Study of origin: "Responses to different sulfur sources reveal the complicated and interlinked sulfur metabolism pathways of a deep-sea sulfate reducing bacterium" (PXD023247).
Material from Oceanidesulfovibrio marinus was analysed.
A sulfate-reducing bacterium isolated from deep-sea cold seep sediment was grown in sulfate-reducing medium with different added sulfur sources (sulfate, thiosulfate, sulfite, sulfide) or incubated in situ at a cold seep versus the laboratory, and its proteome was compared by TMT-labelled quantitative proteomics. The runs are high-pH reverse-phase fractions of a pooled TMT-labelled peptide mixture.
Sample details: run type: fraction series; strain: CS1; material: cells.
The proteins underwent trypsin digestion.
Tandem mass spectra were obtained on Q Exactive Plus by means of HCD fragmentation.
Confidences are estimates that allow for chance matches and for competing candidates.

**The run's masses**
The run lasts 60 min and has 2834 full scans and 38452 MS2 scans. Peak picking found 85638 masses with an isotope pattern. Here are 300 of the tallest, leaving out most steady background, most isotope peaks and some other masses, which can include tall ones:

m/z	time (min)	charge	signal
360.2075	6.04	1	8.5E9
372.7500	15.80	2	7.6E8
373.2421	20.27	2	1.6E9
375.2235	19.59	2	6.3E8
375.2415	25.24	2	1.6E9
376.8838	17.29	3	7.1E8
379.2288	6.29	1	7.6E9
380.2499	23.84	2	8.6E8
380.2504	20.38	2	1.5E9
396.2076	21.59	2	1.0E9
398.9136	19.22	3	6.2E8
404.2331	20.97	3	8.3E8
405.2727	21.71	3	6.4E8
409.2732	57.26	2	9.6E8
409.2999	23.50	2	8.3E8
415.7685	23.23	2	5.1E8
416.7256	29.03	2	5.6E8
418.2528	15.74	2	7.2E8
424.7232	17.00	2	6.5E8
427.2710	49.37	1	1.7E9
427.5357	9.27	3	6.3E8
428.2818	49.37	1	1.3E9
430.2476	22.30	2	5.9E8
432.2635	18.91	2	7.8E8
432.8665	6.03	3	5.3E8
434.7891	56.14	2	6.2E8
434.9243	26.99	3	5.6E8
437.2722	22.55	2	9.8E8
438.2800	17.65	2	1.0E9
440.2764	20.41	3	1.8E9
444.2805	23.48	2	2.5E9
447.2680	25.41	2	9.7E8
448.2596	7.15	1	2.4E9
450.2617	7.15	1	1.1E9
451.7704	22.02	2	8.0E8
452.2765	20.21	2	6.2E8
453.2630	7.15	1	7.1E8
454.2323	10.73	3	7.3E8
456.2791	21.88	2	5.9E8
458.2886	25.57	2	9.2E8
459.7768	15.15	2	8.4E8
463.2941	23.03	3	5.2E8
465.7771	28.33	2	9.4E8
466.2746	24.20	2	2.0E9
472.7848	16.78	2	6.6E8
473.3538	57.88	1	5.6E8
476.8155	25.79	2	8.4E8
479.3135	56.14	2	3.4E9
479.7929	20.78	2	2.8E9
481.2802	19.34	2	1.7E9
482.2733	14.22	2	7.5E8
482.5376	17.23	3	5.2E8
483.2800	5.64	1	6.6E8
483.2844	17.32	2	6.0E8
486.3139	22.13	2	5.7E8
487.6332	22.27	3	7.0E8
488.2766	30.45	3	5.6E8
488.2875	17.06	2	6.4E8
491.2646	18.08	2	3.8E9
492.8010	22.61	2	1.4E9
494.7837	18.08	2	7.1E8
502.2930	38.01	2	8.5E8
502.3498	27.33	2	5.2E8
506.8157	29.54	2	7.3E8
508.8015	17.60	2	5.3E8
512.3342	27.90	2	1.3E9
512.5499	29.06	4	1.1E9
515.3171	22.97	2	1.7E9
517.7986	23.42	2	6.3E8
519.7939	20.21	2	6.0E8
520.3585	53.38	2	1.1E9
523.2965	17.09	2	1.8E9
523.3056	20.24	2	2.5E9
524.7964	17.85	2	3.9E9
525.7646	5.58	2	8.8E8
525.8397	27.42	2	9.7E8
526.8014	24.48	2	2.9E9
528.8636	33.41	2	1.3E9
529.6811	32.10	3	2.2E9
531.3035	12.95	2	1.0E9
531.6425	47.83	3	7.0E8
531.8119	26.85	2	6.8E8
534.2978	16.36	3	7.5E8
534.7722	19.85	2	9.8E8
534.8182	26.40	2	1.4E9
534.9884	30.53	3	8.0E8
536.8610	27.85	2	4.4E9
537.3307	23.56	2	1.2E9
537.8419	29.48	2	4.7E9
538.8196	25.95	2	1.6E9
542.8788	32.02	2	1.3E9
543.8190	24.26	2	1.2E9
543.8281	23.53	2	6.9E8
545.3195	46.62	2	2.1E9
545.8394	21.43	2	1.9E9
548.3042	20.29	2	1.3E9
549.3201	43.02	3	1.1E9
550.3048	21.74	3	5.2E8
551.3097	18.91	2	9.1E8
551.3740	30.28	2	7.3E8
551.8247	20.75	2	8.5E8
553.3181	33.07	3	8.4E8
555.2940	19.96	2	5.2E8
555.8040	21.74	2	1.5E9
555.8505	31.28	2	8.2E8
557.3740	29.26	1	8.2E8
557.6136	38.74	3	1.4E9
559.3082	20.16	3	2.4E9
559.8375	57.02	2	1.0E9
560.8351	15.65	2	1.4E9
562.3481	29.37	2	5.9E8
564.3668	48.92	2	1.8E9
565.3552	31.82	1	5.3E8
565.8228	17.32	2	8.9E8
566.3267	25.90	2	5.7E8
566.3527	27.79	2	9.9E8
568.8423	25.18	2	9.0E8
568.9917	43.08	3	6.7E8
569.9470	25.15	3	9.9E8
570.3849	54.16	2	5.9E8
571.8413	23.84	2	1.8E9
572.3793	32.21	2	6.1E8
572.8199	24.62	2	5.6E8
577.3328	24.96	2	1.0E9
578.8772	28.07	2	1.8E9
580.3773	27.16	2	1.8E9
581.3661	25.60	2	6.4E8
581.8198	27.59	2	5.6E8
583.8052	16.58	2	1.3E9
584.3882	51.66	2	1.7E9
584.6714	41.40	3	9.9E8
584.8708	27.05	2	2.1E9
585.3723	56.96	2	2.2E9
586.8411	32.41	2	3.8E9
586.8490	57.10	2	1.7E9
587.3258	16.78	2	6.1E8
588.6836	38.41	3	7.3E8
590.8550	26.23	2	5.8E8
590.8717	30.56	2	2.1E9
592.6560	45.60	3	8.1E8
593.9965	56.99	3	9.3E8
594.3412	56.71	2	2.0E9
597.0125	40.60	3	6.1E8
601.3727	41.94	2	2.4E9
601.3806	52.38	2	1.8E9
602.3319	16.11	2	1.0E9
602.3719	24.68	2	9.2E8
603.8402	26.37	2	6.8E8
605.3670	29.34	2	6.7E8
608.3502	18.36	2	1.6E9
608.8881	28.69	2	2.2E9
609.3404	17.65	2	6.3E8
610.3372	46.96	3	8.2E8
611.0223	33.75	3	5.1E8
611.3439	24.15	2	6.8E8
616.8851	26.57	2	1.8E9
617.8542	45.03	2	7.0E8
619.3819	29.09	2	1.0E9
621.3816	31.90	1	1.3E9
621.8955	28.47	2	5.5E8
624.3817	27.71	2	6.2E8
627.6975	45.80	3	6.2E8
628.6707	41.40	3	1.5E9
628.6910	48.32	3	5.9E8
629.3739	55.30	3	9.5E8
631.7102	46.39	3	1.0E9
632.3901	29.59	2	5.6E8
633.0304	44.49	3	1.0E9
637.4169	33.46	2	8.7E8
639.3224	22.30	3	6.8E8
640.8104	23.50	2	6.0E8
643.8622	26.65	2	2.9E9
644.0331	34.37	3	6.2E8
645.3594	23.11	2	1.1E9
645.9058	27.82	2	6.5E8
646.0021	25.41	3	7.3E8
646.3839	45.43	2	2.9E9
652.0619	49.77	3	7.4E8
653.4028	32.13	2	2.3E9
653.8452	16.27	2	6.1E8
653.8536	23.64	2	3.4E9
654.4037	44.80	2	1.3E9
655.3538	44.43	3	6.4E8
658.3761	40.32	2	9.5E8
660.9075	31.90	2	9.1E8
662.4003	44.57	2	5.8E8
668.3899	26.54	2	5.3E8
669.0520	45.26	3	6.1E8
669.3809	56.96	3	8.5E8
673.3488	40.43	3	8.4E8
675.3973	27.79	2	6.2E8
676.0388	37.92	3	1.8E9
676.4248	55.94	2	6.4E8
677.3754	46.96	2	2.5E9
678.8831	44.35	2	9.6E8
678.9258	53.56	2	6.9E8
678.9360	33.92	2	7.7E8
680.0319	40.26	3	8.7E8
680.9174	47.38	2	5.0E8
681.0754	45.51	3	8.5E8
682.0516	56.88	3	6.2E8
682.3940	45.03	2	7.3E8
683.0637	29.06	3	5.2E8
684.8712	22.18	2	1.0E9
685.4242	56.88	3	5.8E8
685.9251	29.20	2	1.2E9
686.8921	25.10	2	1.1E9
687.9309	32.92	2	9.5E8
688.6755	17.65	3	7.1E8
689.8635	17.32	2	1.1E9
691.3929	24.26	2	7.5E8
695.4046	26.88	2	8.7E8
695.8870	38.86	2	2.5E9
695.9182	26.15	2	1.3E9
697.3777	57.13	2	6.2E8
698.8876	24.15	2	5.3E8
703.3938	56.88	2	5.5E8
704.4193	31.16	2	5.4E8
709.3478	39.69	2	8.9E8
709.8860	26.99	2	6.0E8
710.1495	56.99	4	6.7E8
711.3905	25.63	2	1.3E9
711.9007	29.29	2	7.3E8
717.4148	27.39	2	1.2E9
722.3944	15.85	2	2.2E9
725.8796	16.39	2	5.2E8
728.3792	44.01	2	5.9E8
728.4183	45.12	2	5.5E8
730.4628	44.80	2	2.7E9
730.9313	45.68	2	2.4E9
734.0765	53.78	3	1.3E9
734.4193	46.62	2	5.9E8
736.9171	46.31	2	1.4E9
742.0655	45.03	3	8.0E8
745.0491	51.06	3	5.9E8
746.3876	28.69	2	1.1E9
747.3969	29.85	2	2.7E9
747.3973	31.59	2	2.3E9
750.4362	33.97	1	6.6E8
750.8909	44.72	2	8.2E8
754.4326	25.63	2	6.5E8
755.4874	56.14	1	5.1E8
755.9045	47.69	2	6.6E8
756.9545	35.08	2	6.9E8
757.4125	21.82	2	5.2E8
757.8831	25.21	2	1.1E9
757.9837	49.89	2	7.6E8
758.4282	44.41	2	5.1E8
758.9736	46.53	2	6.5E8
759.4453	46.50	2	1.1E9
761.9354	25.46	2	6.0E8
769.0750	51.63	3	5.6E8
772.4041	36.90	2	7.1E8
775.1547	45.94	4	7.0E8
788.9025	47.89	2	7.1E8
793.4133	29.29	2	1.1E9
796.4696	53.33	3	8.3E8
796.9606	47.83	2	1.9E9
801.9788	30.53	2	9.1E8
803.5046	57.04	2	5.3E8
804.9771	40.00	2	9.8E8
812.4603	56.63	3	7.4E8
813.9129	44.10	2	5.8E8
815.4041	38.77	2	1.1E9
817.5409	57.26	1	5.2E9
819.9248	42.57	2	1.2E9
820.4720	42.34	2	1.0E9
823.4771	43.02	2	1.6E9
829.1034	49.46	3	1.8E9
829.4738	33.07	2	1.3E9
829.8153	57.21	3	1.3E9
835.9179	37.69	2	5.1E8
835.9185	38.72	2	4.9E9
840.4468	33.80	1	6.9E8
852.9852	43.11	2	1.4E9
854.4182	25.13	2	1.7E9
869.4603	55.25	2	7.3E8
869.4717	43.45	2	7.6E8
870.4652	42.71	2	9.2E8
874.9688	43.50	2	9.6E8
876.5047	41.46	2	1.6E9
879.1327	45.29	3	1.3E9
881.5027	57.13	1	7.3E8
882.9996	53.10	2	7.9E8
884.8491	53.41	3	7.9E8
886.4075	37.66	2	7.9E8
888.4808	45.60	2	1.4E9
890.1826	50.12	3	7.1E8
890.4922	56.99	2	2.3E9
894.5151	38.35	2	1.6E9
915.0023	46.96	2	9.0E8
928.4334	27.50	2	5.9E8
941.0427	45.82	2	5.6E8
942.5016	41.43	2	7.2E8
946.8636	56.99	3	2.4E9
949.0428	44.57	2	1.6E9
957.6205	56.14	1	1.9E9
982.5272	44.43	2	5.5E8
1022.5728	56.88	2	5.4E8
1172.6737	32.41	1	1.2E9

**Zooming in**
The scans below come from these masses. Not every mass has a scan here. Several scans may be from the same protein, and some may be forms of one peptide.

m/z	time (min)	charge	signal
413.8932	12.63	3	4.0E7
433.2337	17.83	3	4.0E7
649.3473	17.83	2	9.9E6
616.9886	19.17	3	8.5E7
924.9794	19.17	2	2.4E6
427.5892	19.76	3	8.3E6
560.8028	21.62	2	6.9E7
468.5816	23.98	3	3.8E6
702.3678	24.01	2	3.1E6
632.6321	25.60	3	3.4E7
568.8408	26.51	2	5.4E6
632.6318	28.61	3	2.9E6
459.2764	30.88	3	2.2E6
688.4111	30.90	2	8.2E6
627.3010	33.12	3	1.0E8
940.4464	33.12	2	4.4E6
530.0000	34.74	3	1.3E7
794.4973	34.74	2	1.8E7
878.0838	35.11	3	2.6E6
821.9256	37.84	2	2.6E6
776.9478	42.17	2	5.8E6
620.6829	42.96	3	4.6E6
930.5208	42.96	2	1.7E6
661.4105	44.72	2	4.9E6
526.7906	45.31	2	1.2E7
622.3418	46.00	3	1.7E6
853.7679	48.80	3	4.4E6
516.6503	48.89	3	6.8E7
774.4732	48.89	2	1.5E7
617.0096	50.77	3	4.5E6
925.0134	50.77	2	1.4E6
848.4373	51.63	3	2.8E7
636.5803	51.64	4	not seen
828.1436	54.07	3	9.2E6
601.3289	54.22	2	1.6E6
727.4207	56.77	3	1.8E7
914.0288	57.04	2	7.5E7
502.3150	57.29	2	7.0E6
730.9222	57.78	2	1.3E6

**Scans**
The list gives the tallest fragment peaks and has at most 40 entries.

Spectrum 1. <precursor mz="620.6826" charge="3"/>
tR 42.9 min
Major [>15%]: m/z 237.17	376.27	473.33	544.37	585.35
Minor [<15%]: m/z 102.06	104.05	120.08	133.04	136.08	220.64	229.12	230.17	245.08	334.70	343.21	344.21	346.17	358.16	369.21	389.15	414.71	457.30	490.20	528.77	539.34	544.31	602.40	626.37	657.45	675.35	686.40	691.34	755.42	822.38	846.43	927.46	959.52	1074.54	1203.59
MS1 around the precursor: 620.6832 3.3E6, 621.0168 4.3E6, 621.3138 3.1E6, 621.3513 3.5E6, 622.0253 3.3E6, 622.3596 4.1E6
Fragment ions:
m/z 376.27: y1 +K[TMT6plex]
m/z 473.33: y2 +P
m/z 237.17: y2 2+
m/z 544.37: y3 +A
m/z 657.45: y4 +L
m/z 344.21: b1 +[TMT6plex]-N
m/z 457.30: b2 +L
m/z 585.35: b3 +Q
m/z 686.40: b4 +T
m/z 846.43: b5 +C[Carbamidomethyl]
m/z 959.52: b6 +L
m/z 1074.54: b7 +D
m/z 1203.59: b8 +E
m/z 229.12: internal-LD
m/z 245.08: internal-DE
m/z 358.16: internal-LDE
m/z 389.15: internal-C[Carbamidomethyl]LD
m/z 490.20: internal-TC[Carbamidomethyl]LD
m/z 102.06: E immonium
m/z 133.04: C(cam) immonium
m/z 230.17: whole tag
Leading candidate: [TMT6plex]-NLQTC[Carbamidomethyl]LDELAPK[TMT6plex] - 0.99

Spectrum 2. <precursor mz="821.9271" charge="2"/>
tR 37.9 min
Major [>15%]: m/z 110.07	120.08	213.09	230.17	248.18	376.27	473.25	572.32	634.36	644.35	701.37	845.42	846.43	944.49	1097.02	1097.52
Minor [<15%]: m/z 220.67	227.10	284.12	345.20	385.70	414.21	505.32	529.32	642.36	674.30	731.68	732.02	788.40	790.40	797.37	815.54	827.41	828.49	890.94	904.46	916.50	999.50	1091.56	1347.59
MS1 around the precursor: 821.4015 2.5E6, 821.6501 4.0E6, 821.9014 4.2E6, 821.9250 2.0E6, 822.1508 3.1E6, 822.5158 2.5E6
Fragment ions:
m/z 376.27: y1 +K[TMT6plex]
m/z 999.50: y6
m/z 345.20: b1 +[TMT6plex]-D
m/z 529.32: b3 +IA
m/z 644.35: b4 +N[Deamidated]
m/z 120.08: F immonium
m/z 230.17: whole tag
Leading candidate: [TMT6plex]-DIAN[Deamidated]MFDETK[TMT6plex] - 0.25

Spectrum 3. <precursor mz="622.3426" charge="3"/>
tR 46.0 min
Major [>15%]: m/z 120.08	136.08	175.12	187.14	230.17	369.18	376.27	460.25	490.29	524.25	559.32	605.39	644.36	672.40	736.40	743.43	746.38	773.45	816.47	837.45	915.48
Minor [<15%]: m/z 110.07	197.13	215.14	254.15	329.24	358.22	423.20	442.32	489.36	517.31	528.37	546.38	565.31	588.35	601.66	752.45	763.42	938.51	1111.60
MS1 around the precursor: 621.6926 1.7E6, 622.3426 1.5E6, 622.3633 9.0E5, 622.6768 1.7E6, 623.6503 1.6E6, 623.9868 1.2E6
Fragment ions:
m/z 175.12: y1 +R
m/z 423.20: y3 +TM[Oxidation]
m/z 524.25: y4 +T
m/z 736.40: y6 +IV
m/z 837.45: y7 +T
m/z 490.29: b2 +[TMT6plex]-M[Oxidation]L
m/z 644.36: b4 +PG
m/z 743.43: b5 +V
m/z 915.48: b7 +DG
m/z 460.25: y4-CH4SO
m/z 559.32: y5-CH4SO
m/z 672.40: y6-CH4SO
m/z 773.45: y7-CH4SO
m/z 1111.60: b9-H2O
m/z 254.15: internal-PGV
m/z 369.18: internal-PGVD
m/z 230.17: whole tag
Leading candidate: [TMT6plex]-M[Oxidation]LPGVDGLTIVTTM[Oxidation]R - 0.99

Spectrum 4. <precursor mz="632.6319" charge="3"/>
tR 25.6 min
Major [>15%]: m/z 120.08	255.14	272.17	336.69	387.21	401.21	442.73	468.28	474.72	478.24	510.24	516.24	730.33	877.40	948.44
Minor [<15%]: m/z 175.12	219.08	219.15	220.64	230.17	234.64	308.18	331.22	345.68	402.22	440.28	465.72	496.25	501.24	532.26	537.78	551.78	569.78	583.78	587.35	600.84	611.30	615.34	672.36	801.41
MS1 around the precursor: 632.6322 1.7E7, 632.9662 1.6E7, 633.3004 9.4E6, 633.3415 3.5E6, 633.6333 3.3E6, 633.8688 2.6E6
Fragment ions:
m/z 175.12: y1 +R
m/z 272.17: y2 +P
m/z 516.24: y4 +DE
m/z 730.33: y6 +VD
m/z 877.40: y7 +F
m/z 331.22: b1 +[TMT6plex]-T
m/z 468.28: b2 +H
m/z 234.64: b2 2+
m/z 615.34: b3 +F
m/z 308.18: b3 2+
m/z 672.36: b4 +G
m/z 336.69: b4 2+
m/z 801.41: b5 +E
m/z 948.44: b6 +M[Oxidation]
m/z 474.72: b6 2+
m/z 510.24: b7 2+ +A
m/z 583.78: b8 2+ +F
m/z 255.14: y2-NH3
m/z 465.72: b6-H2O 2+
m/z 501.24: b7-H2O 2+
m/z 440.28: a2
m/z 587.35: a3
m/z 611.30: parent-CH4SO 3+
m/z 219.08: internal-M[Oxidation]A
m/z 120.08: F immonium
m/z 230.17: whole tag
Leading candidate: [TMT6plex]-THFGEM[Oxidation]AFVDDEPR - 0.99

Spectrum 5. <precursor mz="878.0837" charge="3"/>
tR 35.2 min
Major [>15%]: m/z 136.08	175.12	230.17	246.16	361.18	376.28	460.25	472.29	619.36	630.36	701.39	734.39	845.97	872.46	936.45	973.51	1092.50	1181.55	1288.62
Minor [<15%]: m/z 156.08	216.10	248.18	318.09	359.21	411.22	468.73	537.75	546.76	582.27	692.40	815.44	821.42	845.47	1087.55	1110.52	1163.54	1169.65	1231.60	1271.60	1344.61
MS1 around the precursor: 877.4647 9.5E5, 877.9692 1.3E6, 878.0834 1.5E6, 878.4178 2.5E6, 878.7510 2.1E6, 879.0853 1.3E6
Fragment ions:
m/z 175.12: y1 +R
m/z 246.16: y2 +A
m/z 361.18: y3 +D
m/z 460.25: y4 +V
m/z 630.36: y6 +GL
m/z 701.39: y7 +A
m/z 815.44: y8 +N
m/z 872.46: y9 +G
m/z 973.51: y10 +T
m/z 1087.55: y11 +N
m/z 1231.60: y13 +GS
m/z 1288.62: y14 +G
m/z 359.21: b1 +[TMT6plex]-E
m/z 472.29: b2 +I
m/z 619.36: b3 +F
m/z 734.39: b4 +N[Deamidated]
m/z 821.42: b5 +S
m/z 936.45: b6 +D
m/z 1110.52: b8 +SS
m/z 1181.55: b9 +A
m/z 1344.61: b10 +Y
m/z 1271.60: y14-NH3
m/z 1092.50: b8-H2O
m/z 1163.54: b9-H2O
m/z 216.10: internal-NT
m/z 318.09: internal-N[Deamidated]SD
m/z 136.08: Y immonium
m/z 230.17: whole tag
Leading candidate: [TMT6plex]-EIFN[Deamidated]SDSSAYGGSNTGNAGLVDAR - 0.99

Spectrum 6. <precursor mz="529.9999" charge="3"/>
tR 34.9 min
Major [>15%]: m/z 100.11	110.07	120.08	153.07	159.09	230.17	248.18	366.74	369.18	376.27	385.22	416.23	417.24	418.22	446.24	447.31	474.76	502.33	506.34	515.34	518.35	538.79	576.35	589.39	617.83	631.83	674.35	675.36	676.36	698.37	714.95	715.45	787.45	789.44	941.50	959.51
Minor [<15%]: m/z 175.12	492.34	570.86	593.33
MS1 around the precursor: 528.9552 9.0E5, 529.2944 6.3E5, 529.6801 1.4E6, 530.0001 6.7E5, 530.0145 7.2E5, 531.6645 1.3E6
Fragment ions:
m/z 376.27: y1 +K[TMT6plex]
m/z 447.31: y2 +A
m/z 518.35: y3 +A
m/z 589.39: y4 +A
m/z 515.34: b3 +[TMT6plex]-TLA
m/z 787.45: b6 +QGS
m/z 230.17: whole tag
Leading candidate: [TMT6plex]-TLAQGSLVAAAK[TMT6plex] - 0.99

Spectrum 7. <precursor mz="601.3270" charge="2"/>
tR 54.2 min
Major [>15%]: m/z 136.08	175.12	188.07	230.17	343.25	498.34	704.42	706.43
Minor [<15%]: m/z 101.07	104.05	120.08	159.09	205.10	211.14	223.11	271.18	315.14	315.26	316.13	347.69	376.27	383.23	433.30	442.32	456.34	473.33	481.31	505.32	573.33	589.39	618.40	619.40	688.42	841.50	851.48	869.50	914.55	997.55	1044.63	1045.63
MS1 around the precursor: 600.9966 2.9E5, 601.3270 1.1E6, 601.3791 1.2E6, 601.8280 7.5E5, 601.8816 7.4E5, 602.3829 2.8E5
Fragment ions:
m/z 205.10: y1 +W
m/z 343.25: b1 +[TMT6plex]-L
m/z 456.34: b2 +L
m/z 619.40: b3 +Y
m/z 706.43: b4 +S
m/z 869.50: b5 +Y
m/z 997.55: b6 +Q
m/z 315.14: y2-H2O
m/z 316.13: y2-NH3
m/z 688.42: b4-H2O
m/z 851.48: b5-H2O
m/z 315.26: a1
m/z 841.50: a5
m/z 101.07: Q immonium
m/z 136.08: Y immonium
m/z 159.09: W immonium
m/z 230.17: whole tag
Leading candidate: [TMT6plex]-LLYSYQW - 0.99

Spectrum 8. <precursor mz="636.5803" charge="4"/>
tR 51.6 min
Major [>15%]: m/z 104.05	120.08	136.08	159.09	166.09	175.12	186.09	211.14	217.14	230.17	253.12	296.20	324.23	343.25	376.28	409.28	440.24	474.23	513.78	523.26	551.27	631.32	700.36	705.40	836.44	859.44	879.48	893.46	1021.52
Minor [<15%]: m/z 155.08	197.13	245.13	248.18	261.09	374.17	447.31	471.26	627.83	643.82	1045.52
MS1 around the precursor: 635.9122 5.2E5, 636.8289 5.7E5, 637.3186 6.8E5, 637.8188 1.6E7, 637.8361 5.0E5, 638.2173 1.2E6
Fragment ions:
m/z 175.12: y1 +R
m/z 879.48: y8
m/z 440.24: y8 2+
m/z 513.78: y9 2+ +F
m/z 643.82: y11 2+ +ME
m/z 700.36: y12 2+ +L
m/z 631.32: b4
m/z 859.44: b6 +LD
m/z 1045.52: b7 +W
m/z 186.09: internal-GQ
m/z 217.14: internal-LM-CO
m/z 245.13: internal-LM
m/z 261.09: internal-ME
m/z 374.17: internal-LME
m/z 104.05: M immonium
m/z 120.08: F immonium
m/z 159.09: W immonium
m/z 230.17: whole tag
Leading candidate: [TMT6plex]-ESGQLDWVLMEFPTHQGIAR - 0.90

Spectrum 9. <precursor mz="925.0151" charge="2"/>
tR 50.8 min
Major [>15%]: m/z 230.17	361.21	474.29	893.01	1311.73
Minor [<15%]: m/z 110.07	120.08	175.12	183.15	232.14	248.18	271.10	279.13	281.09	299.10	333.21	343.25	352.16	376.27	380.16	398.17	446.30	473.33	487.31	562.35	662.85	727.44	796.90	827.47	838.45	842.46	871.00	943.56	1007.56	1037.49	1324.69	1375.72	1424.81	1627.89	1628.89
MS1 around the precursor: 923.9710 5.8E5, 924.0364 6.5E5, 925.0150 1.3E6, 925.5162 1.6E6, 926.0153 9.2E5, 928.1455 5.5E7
Compared with scan 3, this peptide measures about 15.99 Da lighter. The peaks in common include that scan's y1. Shifted by that mass: scan 3's b2 to 474.29, b5 to 727.44.
Fragment ions:
m/z 175.12: y1 +R
m/z 1007.56: y9
m/z 1375.72: y13
m/z 361.21: b1 +[TMT6plex]-M
m/z 474.29: b2 +L
m/z 727.44: b5 +PGV
m/z 842.46: b6 +D
m/z 943.56: y9-CH4SO
m/z 1311.73: y13-CH4SO
m/z 1424.81: y14-CH4SO
m/z 333.21: a1
m/z 446.30: a2
m/z 893.01: parent-CH4SO 2+
m/z 230.17: whole tag
Leading candidate: [TMT6plex]-MLPGVDGLTIVTTM[Oxidation]R - 0.90

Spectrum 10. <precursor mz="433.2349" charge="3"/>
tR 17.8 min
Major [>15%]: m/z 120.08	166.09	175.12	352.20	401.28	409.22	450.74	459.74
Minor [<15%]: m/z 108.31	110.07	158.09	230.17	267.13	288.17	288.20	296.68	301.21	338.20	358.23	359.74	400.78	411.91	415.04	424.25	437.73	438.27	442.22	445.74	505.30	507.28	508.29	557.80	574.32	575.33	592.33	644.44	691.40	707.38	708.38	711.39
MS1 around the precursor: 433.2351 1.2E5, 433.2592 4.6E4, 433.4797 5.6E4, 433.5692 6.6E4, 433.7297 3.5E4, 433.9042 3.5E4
Fragment ions:
m/z 166.09: y1 +F
m/z 267.13: y2 +T
m/z 301.21: b1 +[TMT6plex]-A
m/z 438.27: b2 +H
m/z 575.33: b3 +H
m/z 288.17: b3 2+
m/z 352.20: b4 2+ +Q
m/z 409.22: b5 2+ +N
m/z 459.74: b6 2+ +T
m/z 450.74: b6-H2O 2+
m/z 507.28: b7-H2O 2+
m/z 557.80: b8-H2O 2+
m/z 110.07: H immonium
m/z 120.08: F immonium
m/z 230.17: whole tag
Leading candidate: [TMT6plex]-AHHQNTLTF - 0.99

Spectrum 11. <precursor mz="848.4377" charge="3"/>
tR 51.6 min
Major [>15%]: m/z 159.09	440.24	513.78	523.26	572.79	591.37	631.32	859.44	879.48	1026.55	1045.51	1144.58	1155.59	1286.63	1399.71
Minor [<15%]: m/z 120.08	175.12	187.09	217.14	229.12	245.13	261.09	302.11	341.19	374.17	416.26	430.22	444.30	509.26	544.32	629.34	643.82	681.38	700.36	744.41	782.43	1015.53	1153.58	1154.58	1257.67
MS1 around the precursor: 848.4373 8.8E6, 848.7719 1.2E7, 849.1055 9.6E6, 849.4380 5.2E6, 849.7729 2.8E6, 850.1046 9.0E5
The same neutral mass as scan 8, in a different charge state and at about the same time. The peaks in common include scan 8's b6, b7, y1, y8, y8 2+, y9 2+, y11 2+ and y12 2+.
Fragment ions:
m/z 175.12: y1 +R
m/z 416.26: y4 +GIA
m/z 544.32: y5 +Q
m/z 681.38: y6 +H
m/z 341.19: y6 2+
m/z 782.43: y7 +T
m/z 879.48: y8 +P
m/z 440.24: y8 2+
m/z 1026.55: y9 +F
m/z 513.78: y9 2+
m/z 1155.59: y10 +E
m/z 1286.63: y11 +M
m/z 643.82: y11 2+
m/z 1399.71: y12 +L
m/z 700.36: y12 2+
m/z 631.32: b4
m/z 744.41: b5 +L
m/z 859.44: b6 +D
m/z 1045.51: b7 +W
m/z 1144.58: b8 +V
m/z 1257.67: b9 +L
m/z 217.14: internal-LM-CO
m/z 229.12: internal-LD
m/z 245.13: internal-LM
m/z 261.09: internal-ME
m/z 302.11: internal-DW
m/z 374.17: internal-LME
m/z 120.08: F immonium
m/z 159.09: W immonium
Leading candidate: [TMT6plex]-ESGQLDWVLMEFPTHQGIAR - 0.99

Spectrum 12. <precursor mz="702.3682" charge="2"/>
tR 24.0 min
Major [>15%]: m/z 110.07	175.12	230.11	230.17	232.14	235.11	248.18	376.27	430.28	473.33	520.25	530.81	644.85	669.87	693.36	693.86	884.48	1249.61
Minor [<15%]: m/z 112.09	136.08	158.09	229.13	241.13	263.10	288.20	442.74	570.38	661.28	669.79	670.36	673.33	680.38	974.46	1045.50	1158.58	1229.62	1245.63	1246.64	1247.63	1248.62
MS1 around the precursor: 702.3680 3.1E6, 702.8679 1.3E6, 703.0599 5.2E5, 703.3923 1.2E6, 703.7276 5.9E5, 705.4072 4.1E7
Fragment ions:
m/z 175.12: y1 +R
m/z 430.28: y4 +AIA
m/z 884.48: y8
m/z 442.74: y8 2+
m/z 644.85: y11 2+ +FTR
m/z 263.10: b2 +DF
m/z 520.25: b4 +TR
m/z 974.46: b8
m/z 1045.50: b9 +A
m/z 1158.58: b10 +I
m/z 1229.62: b11 +A
m/z 158.09: y1-NH3
m/z 229.13: y2-NH3
m/z 235.11: a2
m/z 693.36: parent-H2O 2+
m/z 693.86: parent-NH3 2+
m/z 112.09: R-NH3 immonium
Leading candidate: DFTRPEVEAIAR - 0.99

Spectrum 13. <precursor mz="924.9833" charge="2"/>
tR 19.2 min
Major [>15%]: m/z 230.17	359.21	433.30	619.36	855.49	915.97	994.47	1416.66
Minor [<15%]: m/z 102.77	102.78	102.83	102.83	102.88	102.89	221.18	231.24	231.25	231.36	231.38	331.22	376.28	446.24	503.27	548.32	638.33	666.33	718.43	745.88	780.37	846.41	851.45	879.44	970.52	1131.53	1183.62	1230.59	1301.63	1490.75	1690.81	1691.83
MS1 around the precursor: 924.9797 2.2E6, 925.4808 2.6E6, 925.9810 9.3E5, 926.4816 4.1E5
Fragment ions:
m/z 376.28: y1 +K[TMT6plex]
m/z 433.30: y2 +G
m/z 548.32: y3 +D
m/z 619.36: y4 +A
m/z 718.43: y5 +V
m/z 855.49: y6 +H
m/z 970.52: y7 +D
m/z 1183.62: y9 +NV
m/z 1490.75: y12 +SGY
m/z 745.88: y12 2+
m/z 359.21: b1 +[TMT6plex]-E
m/z 446.24: b2 +S
m/z 503.27: b3 +G
m/z 666.33: b4 +Y
m/z 780.37: b5 +N
m/z 879.44: b6 +V
m/z 994.47: b7 +D
m/z 1131.53: b8 +H
m/z 1230.59: b9 +V
m/z 1301.63: b10 +A
m/z 1416.66: b11 +D
m/z 331.22: a1
m/z 638.33: a4
m/z 851.45: a6
m/z 915.97: parent-H2O 2+
m/z 230.17: whole tag
Leading candidate: [TMT6plex]-ESGYNVDHVADGK[TMT6plex] - 0.99

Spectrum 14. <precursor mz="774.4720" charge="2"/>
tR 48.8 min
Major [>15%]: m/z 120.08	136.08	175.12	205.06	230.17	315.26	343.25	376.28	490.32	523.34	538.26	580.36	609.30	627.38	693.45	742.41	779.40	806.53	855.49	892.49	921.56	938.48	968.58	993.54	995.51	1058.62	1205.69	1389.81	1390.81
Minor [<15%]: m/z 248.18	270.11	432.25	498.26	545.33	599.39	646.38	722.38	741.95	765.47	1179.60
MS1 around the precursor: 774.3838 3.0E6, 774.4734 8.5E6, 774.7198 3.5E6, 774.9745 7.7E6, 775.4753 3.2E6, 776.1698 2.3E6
Fragment ions:
m/z 376.28: y1 +K[TMT6plex]
m/z 523.34: y2 +F
m/z 580.36: y3 +G
m/z 693.45: y4 +I
m/z 806.53: y5 +I
m/z 921.56: y6 +D
m/z 1058.62: y7 +H
m/z 1205.69: y8 +F
m/z 343.25: b1 +[TMT6plex]-L
m/z 490.32: b2 +F
m/z 627.38: b3 +H
m/z 742.41: b4 +D
m/z 855.49: b5 +I
m/z 968.58: b6 +I
m/z 315.26: a1
m/z 599.39: a3
m/z 765.47: parent-H2O 2+
m/z 120.08: F immonium
m/z 230.17: whole tag
Leading candidate: [TMT6plex]-LFHDIIGFK[TMT6plex] - 0.99
Probably co-isolated: [TMT6plex]-AMLTEYGM[Oxidation]GETLGLASFER, charge 3, m/z 774.39; its peaks: y1 175.12, b2 432.25, y4 538.26, b3 545.33, y5 609.30, b4 646.38, y6 722.38, y7 779.40, y8 892.49, b6 938.48, y9 993.54, b7 995.51, y11 1179.60

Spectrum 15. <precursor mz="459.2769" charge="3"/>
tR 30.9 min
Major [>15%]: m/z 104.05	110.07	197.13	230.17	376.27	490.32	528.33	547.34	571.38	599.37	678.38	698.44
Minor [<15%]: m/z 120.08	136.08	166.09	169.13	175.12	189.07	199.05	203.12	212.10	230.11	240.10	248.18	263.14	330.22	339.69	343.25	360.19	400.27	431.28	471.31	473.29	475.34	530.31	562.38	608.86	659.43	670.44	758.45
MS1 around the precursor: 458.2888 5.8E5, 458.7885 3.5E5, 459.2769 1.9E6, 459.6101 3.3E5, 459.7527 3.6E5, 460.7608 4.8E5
Fragment ions:
m/z 376.27: y1 +K[TMT6plex]
m/z 490.32: y2 +N
m/z 547.34: y3 +G
m/z 678.38: y4 +M
m/z 339.69: y4 2+
m/z 343.25: b1 +[TMT6plex]-L
m/z 400.27: b2 +G
m/z 471.31: b3 +A
m/z 528.33: b4 +G
m/z 599.37: b5 +A
m/z 698.44: b6 +V
m/z 473.29: y2-NH3
m/z 530.31: y3-NH3
m/z 571.38: a5
m/z 670.44: a6
m/z 189.07: internal-MG
m/z 104.05: M immonium
m/z 230.17: whole tag
Leading candidate: [TMT6plex]-LGAGAVMGNK[TMT6plex] - 0.99

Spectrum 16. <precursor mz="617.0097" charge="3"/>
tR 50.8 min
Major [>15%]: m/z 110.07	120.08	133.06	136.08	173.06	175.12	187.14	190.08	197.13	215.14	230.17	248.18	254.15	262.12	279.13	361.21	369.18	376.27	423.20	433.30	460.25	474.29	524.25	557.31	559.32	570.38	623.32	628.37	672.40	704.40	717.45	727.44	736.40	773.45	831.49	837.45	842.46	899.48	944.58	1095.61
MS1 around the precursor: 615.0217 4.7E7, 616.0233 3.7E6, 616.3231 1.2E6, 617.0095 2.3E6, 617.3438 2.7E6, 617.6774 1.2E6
The same neutral mass as scan 9, in a different charge state and at about the same time. Shared peaks include that scan's b1, b2, b5, b6 and y1.
Fragment ions:
m/z 175.12: y1 +R
m/z 423.20: y3 +TM[Oxidation]
m/z 524.25: y4 +T
m/z 623.32: y5 +V
m/z 736.40: y6 +I
m/z 837.45: y7 +T
m/z 361.21: b1 +[TMT6plex]-M
m/z 474.29: b2 +L
m/z 628.37: b4 +PG
m/z 727.44: b5 +V
m/z 842.46: b6 +D
m/z 899.48: b7 +G
m/z 460.25: y4-CH4SO
m/z 559.32: y5-CH4SO
m/z 672.40: y6-CH4SO
m/z 773.45: y7-CH4SO
m/z 1095.61: b9-H2O
m/z 254.15: internal-PGV
m/z 369.18: internal-PGVD
m/z 230.17: whole tag
Leading candidate: [TMT6plex]-MLPGVDGLTIVTTM[Oxidation]R - 0.99

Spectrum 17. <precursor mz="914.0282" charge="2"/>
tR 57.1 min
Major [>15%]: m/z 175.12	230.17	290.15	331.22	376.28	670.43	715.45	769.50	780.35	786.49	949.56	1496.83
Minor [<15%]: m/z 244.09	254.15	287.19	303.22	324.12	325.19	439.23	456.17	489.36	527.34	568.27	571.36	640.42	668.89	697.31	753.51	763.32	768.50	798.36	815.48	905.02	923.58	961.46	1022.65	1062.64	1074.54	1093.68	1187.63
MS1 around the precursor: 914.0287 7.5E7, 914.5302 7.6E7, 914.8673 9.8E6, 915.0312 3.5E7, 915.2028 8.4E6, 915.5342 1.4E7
Fragment ions:
m/z 175.12: y1 +R
m/z 290.15: y2 +D
m/z 961.46: y9
m/z 1074.54: y10 +L
m/z 1187.63: y11 +I
m/z 1496.83: y14 +PVL
m/z 331.22: b1 +[TMT6plex]-T
m/z 527.34: b3 +PV
m/z 640.42: b4 +L
m/z 753.51: b5 +I
m/z 303.22: a1
m/z 905.02: parent-H2O 2+
m/z 230.17: whole tag
Leading candidate: [TMT6plex]-TPVLILSALGEVDDR - 0.99

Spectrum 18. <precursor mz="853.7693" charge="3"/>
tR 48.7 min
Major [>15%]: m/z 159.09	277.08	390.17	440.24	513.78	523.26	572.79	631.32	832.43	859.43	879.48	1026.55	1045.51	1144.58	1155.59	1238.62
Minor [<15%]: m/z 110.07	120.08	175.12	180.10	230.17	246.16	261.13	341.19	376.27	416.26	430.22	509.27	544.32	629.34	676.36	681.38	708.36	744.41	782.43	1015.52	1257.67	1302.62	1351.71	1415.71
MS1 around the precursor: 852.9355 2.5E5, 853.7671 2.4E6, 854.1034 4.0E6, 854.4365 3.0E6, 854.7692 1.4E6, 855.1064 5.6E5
Against scan 8, this peptide measures about 15.99 Da heavier. Recurring here: that scan's b4, b6, b7, y1, y8, y8 2+ and y9 2+. Moved by the same mass, divided by the ion's charge: that scan's y12 2+ to 708.36.
Fragment ions:
m/z 175.12: y1 +R
m/z 246.16: y2 +A
m/z 416.26: y4 +GI
m/z 544.32: y5 +Q
m/z 681.38: y6 +H
m/z 341.19: y6 2+
m/z 782.43: y7 +T
m/z 879.48: y8 +P
m/z 440.24: y8 2+
m/z 1026.55: y9 +F
m/z 513.78: y9 2+
m/z 1155.59: y10 +E
m/z 1302.62: y11 +M[Oxidation]
m/z 1415.71: y12 +L
m/z 708.36: y12 2+
m/z 631.32: b4
m/z 744.41: b5 +L
m/z 859.43: b6 +D
m/z 1045.51: b7 +W
m/z 1144.58: b8 +V
m/z 1257.67: b9 +L
m/z 1238.62: y11-CH4SO
m/z 1351.71: y12-CH4SO
m/z 676.36: y12-CH4SO 2+
m/z 832.43: parent-CH4SO 3+
m/z 261.13: internal-LM[Oxidation]
m/z 277.08: internal-M[Oxidation]E
m/z 390.17: internal-LM[Oxidation]E
m/z 110.07: H immonium
m/z 120.08: F immonium
m/z 159.09: W immonium
m/z 230.17: whole tag
Leading candidate: [TMT6plex]-ESGQLDWVLM[Oxidation]EFPTHQGIAR - 0.99

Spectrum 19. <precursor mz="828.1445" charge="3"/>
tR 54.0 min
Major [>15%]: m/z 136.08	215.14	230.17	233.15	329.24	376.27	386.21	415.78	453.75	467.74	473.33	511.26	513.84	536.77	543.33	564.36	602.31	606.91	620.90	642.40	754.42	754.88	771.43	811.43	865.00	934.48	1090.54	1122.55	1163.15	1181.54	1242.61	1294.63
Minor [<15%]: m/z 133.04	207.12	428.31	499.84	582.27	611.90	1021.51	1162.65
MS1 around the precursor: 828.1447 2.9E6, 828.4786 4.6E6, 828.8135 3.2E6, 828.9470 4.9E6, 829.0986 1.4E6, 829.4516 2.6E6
Fragment ions:
m/z 754.42: y6
m/z 1242.61: y10
m/z 415.78: b4 2+
m/z 513.84: b6 2+ +PV
m/z 564.36: b7 2+ +T
m/z 620.90: b8 2+ +I
m/z 865.00: b12 2+
m/z 611.90: b8-H2O 2+
m/z 136.08: Y immonium
m/z 230.17: whole tag
Leading candidate: [TMT6plex]-AATK[TMT6plex]PVTIPEFDVYLFGR - 0.90

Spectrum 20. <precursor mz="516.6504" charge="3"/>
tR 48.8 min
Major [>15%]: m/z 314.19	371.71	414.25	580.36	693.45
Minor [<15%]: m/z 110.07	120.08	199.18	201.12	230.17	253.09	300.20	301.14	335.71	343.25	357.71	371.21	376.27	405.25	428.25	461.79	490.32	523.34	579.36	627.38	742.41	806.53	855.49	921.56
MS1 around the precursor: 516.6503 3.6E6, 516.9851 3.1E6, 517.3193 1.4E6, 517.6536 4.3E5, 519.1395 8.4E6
Same neutral mass as scan 14, at another charge and at about the same time. Shared peaks include scan 14's b4, b5, y1, y2, y3, y4, y5 and y6.
Fragment ions:
m/z 376.27: y1 +K[TMT6plex]
m/z 523.34: y2 +F
m/z 580.36: y3 +G
m/z 693.45: y4 +I
m/z 806.53: y5 +I
m/z 921.56: y6 +D
m/z 343.25: b1 +[TMT6plex]-L
m/z 490.32: b2 +F
m/z 627.38: b3 +H
m/z 314.19: b3 2+
m/z 742.41: b4 +D
m/z 371.71: b4 2+
m/z 855.49: b5 +I
m/z 428.25: b5 2+
m/z 253.09: internal-HD
m/z 110.07: H immonium
m/z 120.08: F immonium
m/z 230.17: whole tag
Leading candidate: [TMT6plex]-LFHDIIGFK[TMT6plex] - 0.99

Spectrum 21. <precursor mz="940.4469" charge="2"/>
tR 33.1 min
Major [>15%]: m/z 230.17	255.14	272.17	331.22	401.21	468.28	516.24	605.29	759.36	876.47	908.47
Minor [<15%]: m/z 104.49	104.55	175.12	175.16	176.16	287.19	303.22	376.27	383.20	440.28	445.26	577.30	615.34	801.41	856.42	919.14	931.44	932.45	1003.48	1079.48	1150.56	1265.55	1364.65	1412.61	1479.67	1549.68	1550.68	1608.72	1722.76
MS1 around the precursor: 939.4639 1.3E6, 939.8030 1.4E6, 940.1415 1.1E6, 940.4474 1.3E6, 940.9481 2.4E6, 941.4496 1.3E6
Relative to scan 4, the neutral mass is about 15.99 Da lighter. The peaks in common include scan 4's b1, b2, b3, b5, y1, y2 and y4. Moved by the same mass: that scan's b6 to 932.45.
Fragment ions:
m/z 175.12: y1 +R
m/z 272.17: y2 +P
m/z 401.21: y3 +E
m/z 516.24: y4 +D
m/z 1079.48: y9
m/z 1265.55: y11 +GE
m/z 1412.61: y12 +F
m/z 1549.68: y13 +H
m/z 331.22: b1 +[TMT6plex]-T
m/z 468.28: b2 +H
m/z 615.34: b3 +F
m/z 801.41: b5 +GE
m/z 932.45: b6 +M
m/z 1003.48: b7 +A
m/z 1150.56: b8 +F
m/z 1364.65: b10 +VD
m/z 1479.67: b11 +D
m/z 1608.72: b12 +E
m/z 255.14: y2-NH3
m/z 383.20: y3-H2O
m/z 303.22: a1
m/z 440.28: a2
m/z 931.44: parent-H2O 2+
m/z 230.17: whole tag
m/z 1550.68: y13 isotope
Leading candidate: [TMT6plex]-THFGEMAFVDDEPR - 0.99

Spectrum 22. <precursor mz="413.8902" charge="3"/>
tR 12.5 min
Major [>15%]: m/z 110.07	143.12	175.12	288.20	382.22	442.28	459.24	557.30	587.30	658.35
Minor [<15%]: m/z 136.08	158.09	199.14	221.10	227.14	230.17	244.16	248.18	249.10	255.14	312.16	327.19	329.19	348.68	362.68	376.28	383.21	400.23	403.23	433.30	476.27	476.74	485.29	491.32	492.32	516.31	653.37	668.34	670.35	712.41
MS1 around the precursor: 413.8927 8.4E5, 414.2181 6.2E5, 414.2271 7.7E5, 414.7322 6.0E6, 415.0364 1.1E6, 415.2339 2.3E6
Fragment ions:
m/z 175.12: y1 +R
m/z 288.20: y2 +I
m/z 403.23: y3 +D
m/z 516.31: y4 +I
m/z 653.37: y5 +H
m/z 327.19: y5 2+
m/z 459.24: b2 +[TMT6plex]-ND
m/z 587.30: b3 +Q
m/z 362.68: b4 2+ +H
m/z 476.74: b6 2+ +ID
m/z 158.09: y1-NH3
m/z 382.22: y6-H2O 2+
m/z 110.07: H immonium
m/z 230.17: whole tag
Leading candidate: [TMT6plex]-NDQHIDIR - 0.90

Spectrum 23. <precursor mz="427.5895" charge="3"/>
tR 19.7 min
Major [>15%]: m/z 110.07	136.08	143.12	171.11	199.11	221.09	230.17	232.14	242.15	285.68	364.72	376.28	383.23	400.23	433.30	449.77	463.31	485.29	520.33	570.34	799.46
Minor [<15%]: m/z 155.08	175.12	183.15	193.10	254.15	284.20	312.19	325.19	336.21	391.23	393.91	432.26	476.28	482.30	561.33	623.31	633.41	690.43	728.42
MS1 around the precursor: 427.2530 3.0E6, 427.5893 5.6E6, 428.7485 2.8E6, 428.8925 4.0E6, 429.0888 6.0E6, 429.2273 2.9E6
Fragment ions: none
Leading candidate: not identified

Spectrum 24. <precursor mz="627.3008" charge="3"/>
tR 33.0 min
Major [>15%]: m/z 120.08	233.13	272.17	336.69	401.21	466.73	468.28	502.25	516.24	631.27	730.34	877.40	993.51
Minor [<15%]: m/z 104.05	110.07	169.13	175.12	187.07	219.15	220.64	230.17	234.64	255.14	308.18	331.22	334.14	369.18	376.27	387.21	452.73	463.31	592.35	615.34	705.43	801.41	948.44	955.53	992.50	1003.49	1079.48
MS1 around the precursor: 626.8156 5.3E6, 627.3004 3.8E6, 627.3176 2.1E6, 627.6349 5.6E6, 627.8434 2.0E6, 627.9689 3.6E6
Same neutral mass as scan 21, at another charge and at about the same time. Recurring here: that scan's b2, b3, b5, b7, y1, y2, y4 and y9.
Fragment ions:
m/z 175.12: y1 +R
m/z 272.17: y2 +P
m/z 516.24: y4 +DE
m/z 631.27: y5 +D
m/z 730.34: y6 +V
m/z 877.40: y7 +F
m/z 948.44: y8 +A
m/z 1079.48: y9 +M
m/z 331.22: b1 +[TMT6plex]-T
m/z 468.28: b2 +H
m/z 234.64: b2 2+
m/z 615.34: b3 +F
m/z 308.18: b3 2+
m/z 336.69: b4 2+ +G
m/z 801.41: b5 +E
m/z 466.73: b6 2+ +M
m/z 1003.49: b7 +A
m/z 502.25: b7 2+
m/z 255.14: y2-NH3
m/z 187.07: internal-GE
m/z 334.14: internal-FGE
m/z 104.05: M immonium
m/z 110.07: H immonium
m/z 120.08: F immonium
m/z 230.17: whole tag
Leading candidate: [TMT6plex]-THFGEMAFVDDEPR - 0.99

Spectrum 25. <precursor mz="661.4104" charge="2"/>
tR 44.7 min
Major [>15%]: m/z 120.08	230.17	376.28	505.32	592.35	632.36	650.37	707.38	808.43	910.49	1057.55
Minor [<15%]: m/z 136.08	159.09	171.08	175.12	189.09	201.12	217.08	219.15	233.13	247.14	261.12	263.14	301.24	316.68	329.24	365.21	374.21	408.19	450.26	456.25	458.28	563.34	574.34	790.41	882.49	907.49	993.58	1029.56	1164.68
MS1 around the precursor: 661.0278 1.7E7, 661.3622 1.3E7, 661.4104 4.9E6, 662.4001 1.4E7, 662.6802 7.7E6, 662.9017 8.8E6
Fragment ions:
m/z 376.28: y1 +K[TMT6plex]
m/z 505.32: y2 +E
m/z 993.58: y6
m/z 329.24: b1 +[TMT6plex]-V
m/z 458.28: b2 +E
m/z 301.24: a1
m/z 120.08: F immonium
m/z 230.17: whole tag
Leading candidate: [TMT6plex]-VEFVLEK[TMT6plex] - 0.95

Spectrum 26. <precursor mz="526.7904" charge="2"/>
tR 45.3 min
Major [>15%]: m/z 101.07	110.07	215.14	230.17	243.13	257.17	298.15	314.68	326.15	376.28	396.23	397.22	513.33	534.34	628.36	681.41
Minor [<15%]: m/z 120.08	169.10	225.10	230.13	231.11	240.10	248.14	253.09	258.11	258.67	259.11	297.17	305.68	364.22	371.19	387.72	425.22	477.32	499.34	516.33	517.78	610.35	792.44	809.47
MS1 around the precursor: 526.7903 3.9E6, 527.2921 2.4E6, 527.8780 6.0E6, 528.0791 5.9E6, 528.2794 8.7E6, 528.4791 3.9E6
Fragment ions: none
Leading candidate: unknown

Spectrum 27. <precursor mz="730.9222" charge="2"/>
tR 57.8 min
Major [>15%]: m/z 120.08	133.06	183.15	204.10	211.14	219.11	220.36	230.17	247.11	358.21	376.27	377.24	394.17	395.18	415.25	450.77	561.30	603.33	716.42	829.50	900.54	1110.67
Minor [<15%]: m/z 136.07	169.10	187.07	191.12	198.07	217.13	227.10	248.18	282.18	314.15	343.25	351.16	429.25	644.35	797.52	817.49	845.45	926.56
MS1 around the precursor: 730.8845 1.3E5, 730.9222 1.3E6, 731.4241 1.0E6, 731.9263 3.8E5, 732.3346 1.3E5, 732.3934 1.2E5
Fragment ions:
m/z 133.06: y1 +N
m/z 204.10: y2 +A
m/z 351.16: y3 +F
m/z 561.30: y5 +PL
m/z 377.24: b1 +[TMT6plex]-F
m/z 603.33: b3 +PE
m/z 716.42: b4 +L
m/z 829.50: b5 +L
m/z 900.54: b6 +A
m/z 1110.67: b8 +PL
m/z 187.07: y2-NH3
m/z 169.10: internal-AP
m/z 183.15: internal-PL-CO
m/z 191.12: internal-FA-CO
m/z 211.14: internal-PL
m/z 219.11: internal-FA
m/z 227.10: internal-PE
m/z 282.18: internal-LAP
m/z 358.21: internal-PLF
m/z 429.25: internal-APLF
m/z 120.08: F immonium
m/z 230.17: whole tag
Leading candidate: [TMT6plex]-FPELLAPLFAN - 0.99

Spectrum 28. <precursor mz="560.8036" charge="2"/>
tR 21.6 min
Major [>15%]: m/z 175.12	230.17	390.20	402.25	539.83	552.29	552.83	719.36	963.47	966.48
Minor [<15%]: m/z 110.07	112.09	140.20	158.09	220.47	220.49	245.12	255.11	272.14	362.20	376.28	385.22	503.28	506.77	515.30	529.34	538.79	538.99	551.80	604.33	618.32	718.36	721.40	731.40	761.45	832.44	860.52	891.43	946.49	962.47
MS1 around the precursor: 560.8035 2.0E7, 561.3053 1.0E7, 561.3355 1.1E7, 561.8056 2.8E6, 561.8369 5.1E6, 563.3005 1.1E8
Fragment ions:
m/z 175.12: y1 +R
m/z 402.25: y3 +LN
m/z 618.32: y5 +TD
m/z 731.40: y6 +L
m/z 390.20: b1 +[TMT6plex]-C[Carbamidomethyl]
m/z 503.28: b2 +L
m/z 604.33: b3 +T
m/z 719.36: b4 +D
m/z 832.44: b5 +L
m/z 946.49: b6 +N
m/z 158.09: y1-NH3
m/z 272.14: y2-NH3
m/z 385.22: y3-NH3
m/z 362.20: a1
m/z 551.80: parent-H2O 2+
m/z 552.29: parent-NH3 2+
m/z 112.09: R-NH3 immonium
m/z 230.17: whole tag
Leading candidate: [TMT6plex]-C[Carbamidomethyl]LTDLNR - 0.99

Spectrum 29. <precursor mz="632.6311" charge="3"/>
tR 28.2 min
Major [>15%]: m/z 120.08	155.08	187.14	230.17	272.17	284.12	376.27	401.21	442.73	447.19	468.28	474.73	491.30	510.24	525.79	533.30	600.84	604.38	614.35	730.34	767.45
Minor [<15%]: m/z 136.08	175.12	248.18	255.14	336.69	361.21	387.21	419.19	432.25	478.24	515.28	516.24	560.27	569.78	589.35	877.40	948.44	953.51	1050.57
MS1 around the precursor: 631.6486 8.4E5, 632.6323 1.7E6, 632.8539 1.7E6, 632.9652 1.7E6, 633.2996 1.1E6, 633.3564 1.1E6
Same precursor as scan 4, but 3 min later. Recurring here: scan 4's b6, b6 2+, b7 2+, y1, y2, y4, y6 and y7.
Fragment ions:
m/z 175.12: y1 +R
m/z 272.17: y2 +P
m/z 516.24: y4 +DE
m/z 730.34: y6 +VD
m/z 877.40: y7 +F
m/z 468.28: b2 +[TMT6plex]-TH
m/z 336.69: b4 2+ +FG
m/z 948.44: b6 +EM[Oxidation]
m/z 474.73: b6 2+
m/z 510.24: b7 2+ +A
m/z 255.14: y2-NH3
m/z 120.08: F immonium
m/z 230.17: whole tag
Leading candidate: [TMT6plex]-THFGEM[Oxidation]AFVDDEPR - 0.99

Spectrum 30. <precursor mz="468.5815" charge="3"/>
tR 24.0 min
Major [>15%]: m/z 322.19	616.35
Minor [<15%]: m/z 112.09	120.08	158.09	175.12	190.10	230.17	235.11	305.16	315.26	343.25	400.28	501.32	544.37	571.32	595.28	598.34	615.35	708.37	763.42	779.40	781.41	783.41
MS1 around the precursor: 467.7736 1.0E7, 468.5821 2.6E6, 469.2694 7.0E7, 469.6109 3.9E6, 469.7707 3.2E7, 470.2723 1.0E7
Fragment ions:
m/z 175.12: y1 +R
m/z 571.32: y10 2+
m/z 158.09: y1-NH3
m/z 235.11: a2
m/z 112.09: R-NH3 immonium
m/z 120.08: F immonium
Leading candidate: DFTRPEVEAIAR - 0.60

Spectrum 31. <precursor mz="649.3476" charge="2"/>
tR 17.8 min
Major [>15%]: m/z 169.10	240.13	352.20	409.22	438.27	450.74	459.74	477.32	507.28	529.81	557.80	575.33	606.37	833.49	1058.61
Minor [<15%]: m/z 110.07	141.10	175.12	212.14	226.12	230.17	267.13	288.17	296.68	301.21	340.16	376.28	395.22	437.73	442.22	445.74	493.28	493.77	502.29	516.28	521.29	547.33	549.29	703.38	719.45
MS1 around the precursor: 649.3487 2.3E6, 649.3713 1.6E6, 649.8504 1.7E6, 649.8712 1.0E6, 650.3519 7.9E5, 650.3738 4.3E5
The same neutral mass as scan 10, at another charge and at about the same time. Recurring here: scan 10's b1, b2, b3, b4 2+, b5 2+, b6 2+ and y2.
Fragment ions:
m/z 267.13: y2 +TF
m/z 301.21: b1 +[TMT6plex]-A
m/z 438.27: b2 +H
m/z 575.33: b3 +H
m/z 703.38: b4 +Q
m/z 352.20: b4 2+
m/z 409.22: b5 2+ +N
m/z 459.74: b6 2+ +T
m/z 516.28: b7 2+ +L
m/z 450.74: b6-H2O 2+
m/z 507.28: b7-H2O 2+
m/z 557.80: b8-H2O 2+
m/z 547.33: a3
m/z 110.07: H immonium
m/z 230.17: whole tag
Leading candidate: [TMT6plex]-AHHQNTLTF - 0.99

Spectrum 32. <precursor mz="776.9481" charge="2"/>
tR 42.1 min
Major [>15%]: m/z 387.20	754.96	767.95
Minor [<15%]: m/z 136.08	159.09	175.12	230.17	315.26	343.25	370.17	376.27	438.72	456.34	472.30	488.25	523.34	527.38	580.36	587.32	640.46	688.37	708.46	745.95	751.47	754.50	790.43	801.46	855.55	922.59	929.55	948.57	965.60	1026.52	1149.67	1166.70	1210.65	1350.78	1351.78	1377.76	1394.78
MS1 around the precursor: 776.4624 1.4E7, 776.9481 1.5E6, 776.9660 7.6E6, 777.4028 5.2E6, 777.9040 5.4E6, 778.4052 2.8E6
Fragment ions:
m/z 175.12: y1 +R
m/z 387.20: y3 +PD
m/z 1026.52: y9
m/z 1210.65: y11 +IA
m/z 343.25: b1 +[TMT6plex]-L
m/z 456.34: b2 +I
m/z 527.38: b3 +A
m/z 640.46: b4 +I
m/z 754.50: b5 +N
m/z 855.55: b6 +T
m/z 1166.70: b9 +PVD
m/z 370.17: y3-NH3
m/z 1149.67: b9-NH3
m/z 315.26: a1
m/z 767.95: parent-H2O 2+
m/z 230.17: whole tag
Leading candidate: [TMT6plex]-LIAINTPVDPDR - 0.99

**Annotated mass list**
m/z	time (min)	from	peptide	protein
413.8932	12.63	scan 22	[TMT6plex]-NDQHIDIR	Flagellar motor protein MotB (A0A6P1ZF66)
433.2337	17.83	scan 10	[TMT6plex]-AHHQNTLTF	glgB
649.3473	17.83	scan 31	[TMT6plex]-AHHQNTLTF	glgB
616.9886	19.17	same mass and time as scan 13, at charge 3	[TMT6plex]-ESGYNVDHVADGK[TMT6plex]	DNA-binding response regulator (A0A6P1ZIN5)
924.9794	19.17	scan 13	[TMT6plex]-ESGYNVDHVADGK[TMT6plex]	DNA-binding response regulator (A0A6P1ZIN5)
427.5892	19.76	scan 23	unknown	-
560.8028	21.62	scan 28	[TMT6plex]-C[Carbamidomethyl]LTDLNR	glgB
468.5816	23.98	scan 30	DFTRPEVEAIAR (uncertain)	Cyclic nucleotide-binding domain-containing protein (A0A6P1ZPJ3), if the peptide is right
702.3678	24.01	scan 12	DFTRPEVEAIAR	Cyclic nucleotide-binding domain-containing protein (A0A6P1ZPJ3)
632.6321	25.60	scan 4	[TMT6plex]-THFGEM[Oxidation]AFVDDEPR	Cyclic nucleotide-binding domain-containing protein (A0A6P1ZPJ3)
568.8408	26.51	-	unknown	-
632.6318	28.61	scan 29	[TMT6plex]-THFGEM[Oxidation]AFVDDEPR	Cyclic nucleotide-binding domain-containing protein (A0A6P1ZPJ3)
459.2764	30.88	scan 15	[TMT6plex]-LGAGAVMGNK[TMT6plex]	Aldehyde ferredoxin oxidoreductase (A0ABX6NGH0)
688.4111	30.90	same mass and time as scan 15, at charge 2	[TMT6plex]-LGAGAVMGNK[TMT6plex]	Aldehyde ferredoxin oxidoreductase (A0ABX6NGH0)
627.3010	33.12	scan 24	[TMT6plex]-THFGEMAFVDDEPR	Cyclic nucleotide-binding domain-containing protein (A0A6P1ZPJ3)
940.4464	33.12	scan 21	[TMT6plex]-THFGEMAFVDDEPR	Cyclic nucleotide-binding domain-containing protein (A0A6P1ZPJ3)
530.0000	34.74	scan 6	[TMT6plex]-TLAQGSLVAAAK[TMT6plex]	Aldehyde ferredoxin oxidoreductase (A0ABX6NGH0)
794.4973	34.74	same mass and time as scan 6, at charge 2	[TMT6plex]-TLAQGSLVAAAK[TMT6plex]	Aldehyde ferredoxin oxidoreductase (A0ABX6NGH0)
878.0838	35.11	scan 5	[TMT6plex]-EIFN[Deamidated]SDSSAYGGSNTGNAGLVDAR	glgB
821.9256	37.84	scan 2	[TMT6plex]-DIAN[Deamidated]MFDETK[TMT6plex] (only a guess)	Cyclic nucleotide-binding domain-containing protein (A0A6P1ZPJ3), if the peptide is right
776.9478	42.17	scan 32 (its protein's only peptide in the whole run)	[TMT6plex]-LIAINTPVDPDR	Hsp20/alpha crystallin family protein (A0A6P1ZIB0) (rests on one peptide)
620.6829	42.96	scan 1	[TMT6plex]-NLQTC[Carbamidomethyl]LDELAPK[TMT6plex]	ABC transporter substrate-binding protein (A0A6P1ZPN6)
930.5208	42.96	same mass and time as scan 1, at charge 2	[TMT6plex]-NLQTC[Carbamidomethyl]LDELAPK[TMT6plex]	ABC transporter substrate-binding protein (A0A6P1ZPN6)
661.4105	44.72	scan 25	[TMT6plex]-VEFVLEK[TMT6plex]	Flagellar motor protein MotB (A0A6P1ZF66)
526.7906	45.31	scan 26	unknown	-
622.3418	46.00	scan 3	[TMT6plex]-M[Oxidation]LPGVDGLTIVTTM[Oxidation]R	DNA-binding response regulator (A0A6P1ZIN5)
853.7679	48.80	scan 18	[TMT6plex]-ESGQLDWVLM[Oxidation]EFPTHQGIAR	glgB
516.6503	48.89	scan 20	[TMT6plex]-LFHDIIGFK[TMT6plex]	ABC transporter substrate-binding protein (A0A6P1ZPN6)
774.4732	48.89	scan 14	[TMT6plex]-LFHDIIGFK[TMT6plex]	ABC transporter substrate-binding protein (A0A6P1ZPN6)
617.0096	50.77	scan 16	[TMT6plex]-MLPGVDGLTIVTTM[Oxidation]R	DNA-binding response regulator (A0A6P1ZIN5)
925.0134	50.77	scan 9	[TMT6plex]-MLPGVDGLTIVTTM[Oxidation]R	DNA-binding response regulator (A0A6P1ZIN5)
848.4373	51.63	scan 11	[TMT6plex]-ESGQLDWVLMEFPTHQGIAR	glgB
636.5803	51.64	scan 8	[TMT6plex]-ESGQLDWVLMEFPTHQGIAR	glgB
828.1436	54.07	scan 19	[TMT6plex]-AATK[TMT6plex]PVTIPEFDVYLFGR	glgB
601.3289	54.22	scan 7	[TMT6plex]-LLYSYQW	glgB
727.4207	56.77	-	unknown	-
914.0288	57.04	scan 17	[TMT6plex]-TPVLILSALGEVDDR	DNA-binding response regulator (A0A6P1ZIN5)
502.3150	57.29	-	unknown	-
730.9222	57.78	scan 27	[TMT6plex]-FPELLAPLFAN	ABC transporter substrate-binding protein (A0A6P1ZPN6)

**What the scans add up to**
- Scans 1, 14, 20 and 27: 3 peptides of ABC transporter substrate-binding protein (DQK91_00805, A0A6P1ZPN6). These scans cover residues 203-211, 260-271 and 288-298 of its 393 residues.
- Scans 3, 9, 13, 16 and 17: 3 peptides of DNA-binding response regulator (DQK91_11650, A0A6P1ZIN5). These scans cover residues 22-34, 53-67 and 73-87 of its 225 residues.
- Scans 4, 12, 21, 24 and 29: 2 peptides of Cyclic nucleotide-binding domain-containing protein (DQK91_00390, A0A6P1ZPJ3). These scans cover residues 19-30 and 82-95 of its 153 residues. Scans 2 and 30 may belong here too.
- Scans 5, 7, 8, 10, 11, 18, 19, 28 and 31: 6 peptides of 1,4-alpha-glucan branching enzyme GlgB (glgB, A0A6P1ZLC7). These scans cover residues 2-19, 409-417, 460-466, 488-514 and 596-619 of its 644 residues.
- Scans 6 and 15: 2 peptides of Aldehyde ferredoxin oxidoreductase (E8L03_10410, A0ABX6NGH0). These scans cover residues 189-198 and 406-417 of its 583 residues.
- Scans 22 and 25: 2 peptides of Flagellar motor protein MotB (DQK91_13275, A0A6P1ZF66). These scans cover residues 130-137 and 205-211 of its 216 residues.